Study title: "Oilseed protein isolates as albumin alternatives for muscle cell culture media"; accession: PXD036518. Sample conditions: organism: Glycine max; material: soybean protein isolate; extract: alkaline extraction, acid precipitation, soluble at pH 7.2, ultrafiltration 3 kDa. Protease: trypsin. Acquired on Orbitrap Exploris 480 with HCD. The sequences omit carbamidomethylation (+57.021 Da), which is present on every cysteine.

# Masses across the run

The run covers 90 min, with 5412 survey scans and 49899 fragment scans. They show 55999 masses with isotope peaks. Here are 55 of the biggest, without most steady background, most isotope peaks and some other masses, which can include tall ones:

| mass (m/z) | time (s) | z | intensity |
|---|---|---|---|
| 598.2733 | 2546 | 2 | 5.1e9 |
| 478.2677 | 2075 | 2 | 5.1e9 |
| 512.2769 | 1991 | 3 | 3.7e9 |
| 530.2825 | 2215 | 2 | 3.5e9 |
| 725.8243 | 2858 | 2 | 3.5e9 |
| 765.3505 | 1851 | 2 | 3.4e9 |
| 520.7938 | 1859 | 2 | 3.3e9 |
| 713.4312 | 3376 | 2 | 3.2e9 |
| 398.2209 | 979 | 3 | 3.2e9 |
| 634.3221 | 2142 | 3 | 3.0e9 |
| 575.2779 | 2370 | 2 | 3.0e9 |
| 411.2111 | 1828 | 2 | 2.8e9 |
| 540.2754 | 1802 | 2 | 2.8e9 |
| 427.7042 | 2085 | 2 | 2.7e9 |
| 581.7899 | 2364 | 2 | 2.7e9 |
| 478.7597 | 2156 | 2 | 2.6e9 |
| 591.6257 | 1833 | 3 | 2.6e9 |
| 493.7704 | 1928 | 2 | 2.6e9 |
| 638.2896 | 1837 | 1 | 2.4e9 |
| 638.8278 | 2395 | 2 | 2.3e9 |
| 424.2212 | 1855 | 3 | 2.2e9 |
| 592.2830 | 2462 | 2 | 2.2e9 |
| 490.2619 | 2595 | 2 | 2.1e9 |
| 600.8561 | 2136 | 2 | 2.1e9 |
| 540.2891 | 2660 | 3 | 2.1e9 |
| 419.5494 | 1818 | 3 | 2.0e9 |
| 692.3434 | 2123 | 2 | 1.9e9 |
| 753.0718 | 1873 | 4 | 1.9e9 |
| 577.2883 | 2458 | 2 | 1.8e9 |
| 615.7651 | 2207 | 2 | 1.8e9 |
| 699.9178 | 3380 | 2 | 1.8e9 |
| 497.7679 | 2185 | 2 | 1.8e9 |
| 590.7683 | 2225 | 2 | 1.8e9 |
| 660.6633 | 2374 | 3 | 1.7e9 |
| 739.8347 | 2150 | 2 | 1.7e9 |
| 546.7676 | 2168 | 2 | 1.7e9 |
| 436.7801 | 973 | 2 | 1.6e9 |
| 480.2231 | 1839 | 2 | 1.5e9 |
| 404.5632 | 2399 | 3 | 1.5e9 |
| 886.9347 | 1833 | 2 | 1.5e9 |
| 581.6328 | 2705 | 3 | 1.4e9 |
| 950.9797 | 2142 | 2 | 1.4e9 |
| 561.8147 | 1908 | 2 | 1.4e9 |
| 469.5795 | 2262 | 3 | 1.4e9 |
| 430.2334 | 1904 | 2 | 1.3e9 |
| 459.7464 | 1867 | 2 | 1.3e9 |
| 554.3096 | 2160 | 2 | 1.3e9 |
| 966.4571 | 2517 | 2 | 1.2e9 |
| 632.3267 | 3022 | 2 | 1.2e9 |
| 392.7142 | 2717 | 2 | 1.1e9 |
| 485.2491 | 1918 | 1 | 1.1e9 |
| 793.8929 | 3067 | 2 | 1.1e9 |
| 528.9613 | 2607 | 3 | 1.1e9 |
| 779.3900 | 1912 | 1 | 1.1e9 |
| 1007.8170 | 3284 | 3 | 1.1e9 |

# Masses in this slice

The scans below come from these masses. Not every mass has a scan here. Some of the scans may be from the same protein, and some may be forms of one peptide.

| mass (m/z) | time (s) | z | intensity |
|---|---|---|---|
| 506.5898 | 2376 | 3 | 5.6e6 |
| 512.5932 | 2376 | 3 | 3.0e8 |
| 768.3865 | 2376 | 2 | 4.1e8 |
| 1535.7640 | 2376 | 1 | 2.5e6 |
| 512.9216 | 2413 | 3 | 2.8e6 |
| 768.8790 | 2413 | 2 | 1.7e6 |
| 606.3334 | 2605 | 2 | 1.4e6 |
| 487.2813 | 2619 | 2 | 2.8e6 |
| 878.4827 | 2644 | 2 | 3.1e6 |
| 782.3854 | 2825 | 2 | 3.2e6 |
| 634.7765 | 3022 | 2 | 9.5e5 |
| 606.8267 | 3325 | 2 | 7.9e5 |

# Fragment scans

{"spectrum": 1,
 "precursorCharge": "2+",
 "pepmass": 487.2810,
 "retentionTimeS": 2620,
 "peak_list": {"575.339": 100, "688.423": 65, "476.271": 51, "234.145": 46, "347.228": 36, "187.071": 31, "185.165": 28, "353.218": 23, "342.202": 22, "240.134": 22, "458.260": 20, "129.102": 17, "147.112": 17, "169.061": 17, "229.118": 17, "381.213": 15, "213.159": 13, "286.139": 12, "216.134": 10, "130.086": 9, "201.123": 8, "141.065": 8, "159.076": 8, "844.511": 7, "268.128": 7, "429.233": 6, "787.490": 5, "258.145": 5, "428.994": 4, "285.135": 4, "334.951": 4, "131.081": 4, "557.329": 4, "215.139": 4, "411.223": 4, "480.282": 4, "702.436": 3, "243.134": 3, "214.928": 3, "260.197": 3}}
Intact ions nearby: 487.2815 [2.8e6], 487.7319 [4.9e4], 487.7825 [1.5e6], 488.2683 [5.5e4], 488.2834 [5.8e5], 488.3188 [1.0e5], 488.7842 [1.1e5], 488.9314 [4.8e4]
Marked peaks: 147.112 is y1 +K, 234.145 is y2 +S, 347.228 is y3 +L, 476.271 is y4 +E, 575.339 is y5 +V, 688.423 is y6 +I, 787.490 is y7 +V, 844.511 is y8 +G, 187.071 is b2 +EG, 286.139 is b3 +V, 129.102 is y1-H2O, 130.086 is y1-NH3, 216.134 is y2-H2O, 458.260 is y4-H2O, 557.329 is y5-H2O, 169.061 is b2-H2O, 268.128 is b3-H2O, 381.213 is b4-H2O, 480.282 is b5-H2O, 159.076 is a2, 258.145 is a3, 185.165 is VI-CO internal, 201.123 is LS internal, 213.159 is VI internal, 215.139 is EL-CO internal, 229.118 is VE internal, 243.134 is EL internal, 342.202 is IVE internal, 429.233 is VELS internal
Proposed sequence: EGVIVELSK (uncertain); EGVIVEISK (uncertain)
The sequence fits with Ile and with Leu.

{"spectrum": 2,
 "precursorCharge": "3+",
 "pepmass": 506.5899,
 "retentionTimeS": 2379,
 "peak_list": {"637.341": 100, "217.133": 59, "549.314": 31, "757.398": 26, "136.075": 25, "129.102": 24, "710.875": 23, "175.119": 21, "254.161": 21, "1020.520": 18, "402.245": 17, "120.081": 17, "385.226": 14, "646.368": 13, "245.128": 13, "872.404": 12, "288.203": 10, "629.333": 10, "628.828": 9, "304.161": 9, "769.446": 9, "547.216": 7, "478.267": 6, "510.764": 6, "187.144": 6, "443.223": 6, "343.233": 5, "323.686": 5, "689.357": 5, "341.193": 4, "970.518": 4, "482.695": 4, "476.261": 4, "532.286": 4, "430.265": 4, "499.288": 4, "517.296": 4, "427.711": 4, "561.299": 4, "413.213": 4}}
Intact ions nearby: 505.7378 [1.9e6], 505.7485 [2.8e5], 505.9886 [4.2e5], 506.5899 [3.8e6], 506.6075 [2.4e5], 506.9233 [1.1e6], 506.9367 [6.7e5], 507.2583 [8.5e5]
Marked peaks: 175.119 is y1 +R, 288.203 is y2 +L, 402.245 is y3 +N, 549.314 is y4 +F, 646.368 is y5 +P, 323.686 is y5^2+, 757.398 is y6 +E[Dehydrated], 343.233 is b3 +KTI, 430.265 is b4 +S, 517.296 is b5 +S, 872.404 is b8 +EDE[Dehydrated], 532.286 is y4-NH3, 629.333 is y5-NH3, 427.711 is y7-H2O^2+, 499.288 is b5-H2O, 120.081 is F immonium
Proposed sequence: KTISSEDE[Dehydrated]PFNLR (uncertain); KTISS[Dehydrated]EDEPFNLR (outside chance); KTISSED[Dehydrated]EPFNLR (outside chance); KTISSE[Dehydrated]DEPFNLR (outside chance)
The peaks do not settle the modification site.

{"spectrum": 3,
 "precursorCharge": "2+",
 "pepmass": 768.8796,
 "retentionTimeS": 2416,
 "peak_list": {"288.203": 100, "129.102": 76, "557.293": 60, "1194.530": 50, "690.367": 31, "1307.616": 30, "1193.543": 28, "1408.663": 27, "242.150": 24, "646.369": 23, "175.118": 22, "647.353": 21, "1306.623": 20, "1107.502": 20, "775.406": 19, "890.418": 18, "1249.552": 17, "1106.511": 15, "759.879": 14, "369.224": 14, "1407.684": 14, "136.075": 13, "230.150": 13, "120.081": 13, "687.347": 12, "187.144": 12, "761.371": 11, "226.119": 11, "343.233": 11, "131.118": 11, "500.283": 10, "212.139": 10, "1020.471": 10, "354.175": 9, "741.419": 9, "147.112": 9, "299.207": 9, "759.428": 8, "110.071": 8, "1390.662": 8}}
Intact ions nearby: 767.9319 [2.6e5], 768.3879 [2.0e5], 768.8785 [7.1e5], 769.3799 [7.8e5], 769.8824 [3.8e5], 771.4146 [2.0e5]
Marked peaks: 175.118 is y1 +R, 288.203 is y2 +L, 647.353 is y5 +PFN[Deamidated], 1020.471 is y8 +EDE, 1107.502 is y9 +S, 1194.530 is y10 +S, 1307.616 is y11 +I, 1408.663 is y12 +T, 230.150 is b2 +KT, 343.233 is b3 +I, 761.371 is b7, 890.418 is b8 +E, 1249.552 is b11 +PFN[Deamidated], 1390.662 is y12-H2O, 212.139 is b2-H2O, 759.879 is p-H2O^2+, 120.081 is F immonium
Proposed sequence: KTISSEDEPFN[Deamidated]LR (secure)

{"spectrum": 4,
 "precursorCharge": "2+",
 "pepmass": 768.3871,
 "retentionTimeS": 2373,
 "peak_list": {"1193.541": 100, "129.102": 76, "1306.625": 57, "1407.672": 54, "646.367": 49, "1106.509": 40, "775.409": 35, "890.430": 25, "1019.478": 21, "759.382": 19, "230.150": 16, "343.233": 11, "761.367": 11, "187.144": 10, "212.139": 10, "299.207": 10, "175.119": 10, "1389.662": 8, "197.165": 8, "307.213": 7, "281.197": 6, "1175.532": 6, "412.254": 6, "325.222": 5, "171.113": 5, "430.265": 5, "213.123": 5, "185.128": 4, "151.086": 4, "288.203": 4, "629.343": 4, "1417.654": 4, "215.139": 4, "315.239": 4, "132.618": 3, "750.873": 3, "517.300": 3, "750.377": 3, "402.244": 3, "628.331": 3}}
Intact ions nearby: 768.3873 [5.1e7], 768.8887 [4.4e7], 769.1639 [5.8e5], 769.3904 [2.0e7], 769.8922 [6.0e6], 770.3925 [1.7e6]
Relative to scan 3, the neutral mass is about 0.98 Da lighter. The peaks in common include scan 3's b2, b3, b7, y1 and y2. Moved by the same mass: scan 3's y5 to 646.367, y8 to 1019.478, y9 to 1106.509, y10 to 1193.541, y11 to 1306.625.
Marked peaks: 175.119 is y1 +R, 288.203 is y2 +L, 402.244 is y3 +N, 646.367 is y5 +PF, 775.409 is y6 +E, 890.430 is y7 +D, 1019.478 is y8 +E, 1106.509 is y9 +S, 1193.541 is y10 +S, 1306.625 is y11 +I, 1407.672 is y12 +T, 230.150 is b2 +KT, 343.233 is b3 +I, 430.265 is b4 +S, 517.300 is b5 +S, 761.367 is b7 +ED, 629.343 is y5-NH3, 1175.532 is y10-H2O, 1389.662 is y12-H2O, 212.139 is b2-H2O, 213.123 is b2-NH3, 325.222 is b3-H2O, 412.254 is b4-H2O, 628.331 is b6-H2O, 315.239 is a3, 759.382 is p-H2O^2+, 187.144 is TI-CO internal, 215.139 is TI internal
Proposed sequence: KTISSEDEPFNLR (secure)

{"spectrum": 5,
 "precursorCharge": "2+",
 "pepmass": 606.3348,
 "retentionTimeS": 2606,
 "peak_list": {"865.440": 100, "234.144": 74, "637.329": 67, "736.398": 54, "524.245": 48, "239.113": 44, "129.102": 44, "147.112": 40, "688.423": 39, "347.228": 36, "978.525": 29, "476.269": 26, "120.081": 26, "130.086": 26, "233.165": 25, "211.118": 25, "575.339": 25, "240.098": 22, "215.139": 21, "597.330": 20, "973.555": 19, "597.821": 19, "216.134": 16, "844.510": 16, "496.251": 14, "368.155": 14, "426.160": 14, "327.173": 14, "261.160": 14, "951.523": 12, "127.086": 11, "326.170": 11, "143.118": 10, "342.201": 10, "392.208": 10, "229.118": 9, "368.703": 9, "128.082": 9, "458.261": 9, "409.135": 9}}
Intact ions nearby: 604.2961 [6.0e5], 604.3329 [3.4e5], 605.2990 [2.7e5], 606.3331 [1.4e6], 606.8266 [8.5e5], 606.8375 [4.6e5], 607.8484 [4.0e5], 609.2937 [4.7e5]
Marked peaks: 147.112 is y1 +K, 234.144 is y2 +S, 347.228 is y3 +L, 476.269 is y4 +E, 575.339 is y5 +V, 688.423 is y6 +I, 844.510 is y8 +GV, 368.155 is b3 +QQE[Dehydrated], 524.245 is b5 +GV, 637.329 is b6 +I, 736.398 is b7 +V, 865.440 is b8 +E, 978.525 is b9 +L, 129.102 is y1-H2O, 130.086 is y1-NH3, 216.134 is y2-H2O, 458.261 is y4-H2O, 239.113 is b2-H2O, 240.098 is b2-NH3, 496.251 is a5, 597.330 is p-H2O^2+, 597.821 is p-NH3^2+, 229.118 is VE internal, 342.201 is IVE internal
Proposed sequence: QQE[Dehydrated]GVIVELSK (uncertain); QQE[Dehydrated]GVIVEISK (uncertain)
The sequence fits with Ile and with Leu.

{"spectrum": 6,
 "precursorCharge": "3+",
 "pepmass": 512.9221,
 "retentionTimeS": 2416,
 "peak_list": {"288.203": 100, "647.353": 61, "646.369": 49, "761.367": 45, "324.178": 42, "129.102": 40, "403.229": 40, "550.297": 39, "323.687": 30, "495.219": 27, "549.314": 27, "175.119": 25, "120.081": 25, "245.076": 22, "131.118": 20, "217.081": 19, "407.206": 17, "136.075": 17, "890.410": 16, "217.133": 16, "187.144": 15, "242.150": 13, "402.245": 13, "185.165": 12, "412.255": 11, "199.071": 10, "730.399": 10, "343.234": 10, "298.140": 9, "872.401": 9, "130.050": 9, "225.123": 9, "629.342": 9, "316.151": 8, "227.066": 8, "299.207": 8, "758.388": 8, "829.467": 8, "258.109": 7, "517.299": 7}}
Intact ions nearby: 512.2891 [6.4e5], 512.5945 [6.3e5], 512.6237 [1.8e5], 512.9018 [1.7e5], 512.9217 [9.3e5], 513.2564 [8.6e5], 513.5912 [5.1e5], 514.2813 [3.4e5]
The same neutral mass as scan 3, at another charge and at about the same time. Recurring here: scan 3's b3, b7, b8, y1, y2 and y5.
Marked peaks: 175.119 is y1 +R, 288.203 is y2 +L, 403.229 is y3 +N[Deamidated], 550.297 is y4 +F, 647.353 is y5 +P, 324.178 is y5^2+, 343.234 is b3 +KTI, 517.299 is b5 +SS, 761.367 is b7 +ED, 890.410 is b8 +E, 758.388 is y6-H2O, 412.255 is b4-H2O, 872.401 is b8-H2O, 199.071 is SE-H2O internal, 217.081 is SE internal, 227.066 is ED-H2O internal, 245.076 is ED internal, 120.081 is F immonium
Proposed sequence: KTISSEDEPFN[Deamidated]LR (probable)

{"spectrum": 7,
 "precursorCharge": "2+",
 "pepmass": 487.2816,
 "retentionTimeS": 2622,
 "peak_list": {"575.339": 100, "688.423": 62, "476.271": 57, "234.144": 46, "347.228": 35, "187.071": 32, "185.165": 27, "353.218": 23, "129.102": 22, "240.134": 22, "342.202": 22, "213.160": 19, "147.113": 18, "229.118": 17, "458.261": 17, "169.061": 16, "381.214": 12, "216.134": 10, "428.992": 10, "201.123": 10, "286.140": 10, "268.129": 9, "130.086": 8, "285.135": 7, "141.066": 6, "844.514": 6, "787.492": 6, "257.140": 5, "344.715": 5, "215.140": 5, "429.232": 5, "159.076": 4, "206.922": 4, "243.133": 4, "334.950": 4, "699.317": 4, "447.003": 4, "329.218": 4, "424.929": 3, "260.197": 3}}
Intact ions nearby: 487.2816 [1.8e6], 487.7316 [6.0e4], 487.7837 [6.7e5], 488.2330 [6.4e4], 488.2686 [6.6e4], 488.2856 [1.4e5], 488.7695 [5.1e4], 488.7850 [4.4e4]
Marked peaks: 147.113 is y1 +K, 234.144 is y2 +S, 347.228 is y3 +L, 476.271 is y4 +E, 575.339 is y5 +V, 688.423 is y6 +I, 344.715 is y6^2+, 787.492 is y7 +V, 844.514 is y8 +G, 187.071 is b2 +EG, 286.140 is b3 +V, 129.102 is y1-H2O, 130.086 is y1-NH3, 216.134 is y2-H2O, 329.218 is y3-H2O, 458.261 is y4-H2O, 169.061 is b2-H2O, 268.129 is b3-H2O, 381.214 is b4-H2O, 159.076 is a2, 185.165 is VI-CO internal, 201.123 is LS internal, 213.160 is VI internal, 215.140 is EL-CO internal, 229.118 is VE internal, 243.133 is EL internal, 342.202 is IVE internal, 429.232 is VELS internal
Proposed sequence: EGVIVELSK (uncertain); EGVIVEISK (uncertain)
The sequence fits with Ile and with Leu.

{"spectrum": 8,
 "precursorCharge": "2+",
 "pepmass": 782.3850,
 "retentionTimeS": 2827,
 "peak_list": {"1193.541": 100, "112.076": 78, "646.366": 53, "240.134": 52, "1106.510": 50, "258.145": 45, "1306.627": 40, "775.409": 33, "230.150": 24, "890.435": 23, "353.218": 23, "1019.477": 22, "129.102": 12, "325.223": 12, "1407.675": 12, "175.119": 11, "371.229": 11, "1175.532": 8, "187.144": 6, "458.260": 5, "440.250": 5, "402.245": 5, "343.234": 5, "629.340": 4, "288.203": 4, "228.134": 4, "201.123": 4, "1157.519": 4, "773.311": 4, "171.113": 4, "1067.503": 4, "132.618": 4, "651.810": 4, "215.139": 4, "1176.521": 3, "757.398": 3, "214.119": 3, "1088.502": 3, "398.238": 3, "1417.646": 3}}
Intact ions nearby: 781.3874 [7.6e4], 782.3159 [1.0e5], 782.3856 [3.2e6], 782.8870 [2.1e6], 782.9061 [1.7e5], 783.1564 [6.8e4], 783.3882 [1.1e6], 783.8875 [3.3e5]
Relative to scan 4, the neutral mass is about 28.00 Da heavier. Shared peaks include that scan's y5, y6, y7, y8, y9, y10, y11 and y12. Shifted by that mass: that scan's b2 to 258.145, b3 to 371.229, b4 to 458.260.
Marked peaks: 175.119 is y1 +R, 288.203 is y2 +L, 402.245 is y3 +N, 646.366 is y5 +PF, 775.409 is y6 +E, 890.435 is y7 +D, 1019.477 is y8 +E, 1106.510 is y9 +S, 1193.541 is y10 +S, 1306.627 is y11 +I, 1407.675 is y12 +T, 258.145 is b2 +K[Formyl]T, 371.229 is b3 +I, 458.260 is b4 +S, 629.340 is y5-NH3, 757.398 is y6-H2O, 1088.502 is y9-H2O, 1175.532 is y10-H2O, 1176.521 is y10-NH3, 240.134 is b2-H2O, 353.218 is b3-H2O, 440.250 is b4-H2O, 129.102 is a1, 230.150 is a2, 343.234 is a3, 187.144 is TI-CO internal, 201.123 is IS internal, 215.139 is TI internal, 228.134 is NL internal
Proposed sequence: K[Formyl]TISSEDEPFNLR (probable)

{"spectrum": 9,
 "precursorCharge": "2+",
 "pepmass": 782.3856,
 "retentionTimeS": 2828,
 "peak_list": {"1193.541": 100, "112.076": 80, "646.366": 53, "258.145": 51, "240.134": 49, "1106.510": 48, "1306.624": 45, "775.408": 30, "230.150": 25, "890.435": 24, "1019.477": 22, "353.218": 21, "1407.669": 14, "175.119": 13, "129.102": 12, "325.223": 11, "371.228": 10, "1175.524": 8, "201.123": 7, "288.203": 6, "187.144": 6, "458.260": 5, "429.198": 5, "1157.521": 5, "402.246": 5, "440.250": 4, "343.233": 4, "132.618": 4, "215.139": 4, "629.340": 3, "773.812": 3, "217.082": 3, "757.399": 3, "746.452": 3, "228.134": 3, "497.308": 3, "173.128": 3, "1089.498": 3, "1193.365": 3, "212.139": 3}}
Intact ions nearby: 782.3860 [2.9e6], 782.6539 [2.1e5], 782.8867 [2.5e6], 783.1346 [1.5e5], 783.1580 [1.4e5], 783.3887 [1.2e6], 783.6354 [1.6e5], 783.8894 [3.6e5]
Same precursor as scan 8 and at about the same time. Recurring here: that scan's y5, y6, y7, y8, y9, y10, y11 and y12.
Marked peaks: 175.119 is y1 +R, 288.203 is y2 +L, 402.246 is y3 +N, 646.366 is y5 +PF, 775.408 is y6 +E, 890.435 is y7 +D, 1019.477 is y8 +E, 1106.510 is y9 +S, 1193.541 is y10 +S, 1306.624 is y11 +I, 1407.669 is y12 +T, 258.145 is b2 +K[Formyl]T, 371.228 is b3 +I, 458.260 is b4 +S, 629.340 is y5-NH3, 757.399 is y6-H2O, 1175.524 is y10-H2O, 240.134 is b2-H2O, 353.218 is b3-H2O, 440.250 is b4-H2O, 129.102 is a1, 230.150 is a2, 343.233 is a3, 173.128 is IS-CO internal, 187.144 is TI-CO internal, 201.123 is IS internal, 215.139 is TI internal, 217.082 is SE internal, 228.134 is NL internal
Proposed sequence: K[Formyl]TISSEDEPFNLR (probable)

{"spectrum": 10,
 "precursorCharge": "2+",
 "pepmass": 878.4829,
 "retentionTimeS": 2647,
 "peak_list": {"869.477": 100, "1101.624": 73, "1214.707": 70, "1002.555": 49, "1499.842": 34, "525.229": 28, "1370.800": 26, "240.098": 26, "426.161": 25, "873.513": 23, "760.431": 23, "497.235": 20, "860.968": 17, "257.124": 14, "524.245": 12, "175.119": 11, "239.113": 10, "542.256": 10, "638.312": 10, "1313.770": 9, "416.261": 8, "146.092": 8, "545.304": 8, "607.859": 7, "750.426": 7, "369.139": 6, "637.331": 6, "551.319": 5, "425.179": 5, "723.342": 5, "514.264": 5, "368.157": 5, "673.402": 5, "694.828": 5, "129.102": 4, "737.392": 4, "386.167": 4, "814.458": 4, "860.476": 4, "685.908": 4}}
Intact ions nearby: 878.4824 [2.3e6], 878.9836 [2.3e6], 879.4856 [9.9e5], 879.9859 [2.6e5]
Marked peaks: 175.119 is y1 +R, 416.261 is y3 +QI, 545.304 is y4 +E, 673.402 is y5 +K, 760.431 is y6 +S, 873.513 is y7 +L, 1002.555 is y8 +E, 1101.624 is y9 +V, 551.319 is y9^2+, 1214.707 is y10 +I, 607.859 is y10^2+, 1313.770 is y11 +V, 1370.800 is y12 +G, 685.908 is y12^2+, 1499.842 is y13 +E, 750.426 is y13^2+, 814.458 is y14^2+ +Q, 257.124 is b2 +QQ, 386.167 is b3 +E, 542.256 is b5 +GV, 239.113 is b2-H2O, 240.098 is b2-NH3, 368.157 is b3-H2O, 369.139 is b3-NH3, 425.179 is b4-H2O, 426.161 is b4-NH3, 524.245 is b5-H2O, 525.229 is b5-NH3, 637.331 is b6-H2O, 638.312 is b6-NH3, 737.392 is b7-NH3, 514.264 is a5, 869.477 is p-H2O^2+
Proposed sequence: QQEGVIVELSKEQIR (favoured); QQEGVIVEISKEQIR (outside chance)
The sequence fits with Ile and with Leu.

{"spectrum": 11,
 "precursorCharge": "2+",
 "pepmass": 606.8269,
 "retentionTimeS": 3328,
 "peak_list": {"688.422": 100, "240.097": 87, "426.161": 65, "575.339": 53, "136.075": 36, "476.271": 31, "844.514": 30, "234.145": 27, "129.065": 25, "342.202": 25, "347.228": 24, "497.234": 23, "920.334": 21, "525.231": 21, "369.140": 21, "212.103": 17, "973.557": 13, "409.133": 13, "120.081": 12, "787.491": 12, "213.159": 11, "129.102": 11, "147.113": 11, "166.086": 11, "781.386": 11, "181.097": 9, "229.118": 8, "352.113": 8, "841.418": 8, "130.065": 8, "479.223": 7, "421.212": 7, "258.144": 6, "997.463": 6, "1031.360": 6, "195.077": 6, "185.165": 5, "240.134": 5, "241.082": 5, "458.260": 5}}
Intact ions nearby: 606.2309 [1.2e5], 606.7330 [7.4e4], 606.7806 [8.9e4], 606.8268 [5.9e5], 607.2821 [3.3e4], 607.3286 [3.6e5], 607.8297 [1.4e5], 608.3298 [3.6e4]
Marked peaks: 147.113 is y1 +K, 234.145 is y2 +S, 347.228 is y3 +L, 476.271 is y4 +E, 575.339 is y5 +V, 688.422 is y6 +I, 787.491 is y7 +V, 844.514 is y8 +G, 973.557 is y9 +E, 240.097 is b2 +[Gln->pyro-Glu]-QQ, 369.140 is b3 +E, 426.161 is b4 +G, 525.231 is b5 +V, 129.102 is y1-H2O, 458.260 is y4-H2O, 352.113 is b3-NH3, 409.133 is b4-NH3, 212.103 is a2, 497.234 is a5, 185.165 is VI-CO internal, 213.159 is VI internal, 229.118 is VE internal, 342.202 is IVE internal
Proposed sequence: [Gln->pyro-Glu]-QQEGVIVELSK (favoured); [Gln->pyro-Glu]-QQEGVIVEISK (outside chance)
The sequence fits with Ile and with Leu.

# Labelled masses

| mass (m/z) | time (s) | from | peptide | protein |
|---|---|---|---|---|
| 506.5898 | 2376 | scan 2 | KTISSEDE[Dehydrated]PFNLR (site uncertain) | CG-4 |
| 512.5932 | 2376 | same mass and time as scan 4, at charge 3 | KTISSEDEPFNLR | CG-4 |
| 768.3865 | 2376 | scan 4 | KTISSEDEPFNLR | CG-4 |
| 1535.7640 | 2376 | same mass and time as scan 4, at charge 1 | KTISSEDEPFNLR | CG-4 |
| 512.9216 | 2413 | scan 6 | KTISSEDEPFN[Deamidated]LR | CG-4 |
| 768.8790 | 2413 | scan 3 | KTISSEDEPFN[Deamidated]LR | CG-4 |
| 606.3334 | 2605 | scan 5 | QQE[Dehydrated]GVIVELSK (only a guess) | CG-4, if the peptide is right |
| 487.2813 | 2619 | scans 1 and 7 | EGVIVELSK (I or L uncertain) | CG-4 |
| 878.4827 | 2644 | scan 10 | QQEGVIVELSKEQIR (I or L uncertain) | CG-4 |
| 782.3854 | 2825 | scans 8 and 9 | K[Formyl]TISSEDEPFNLR | CG-4 |
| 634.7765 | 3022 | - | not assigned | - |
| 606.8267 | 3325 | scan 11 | [Gln->pyro-Glu]-QQEGVIVELSK (I or L uncertain) | CG-4 |

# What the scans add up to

- Scans 1, 2, 3, 4, 6, 7, 8, 9, 10 and 11: 4 peptides of Beta-conglycinin beta subunit 2 (CG-4, F7J077). These scans cover residues 205-219 and 231-243 of its 439 residues. Scan 5 may belong here too.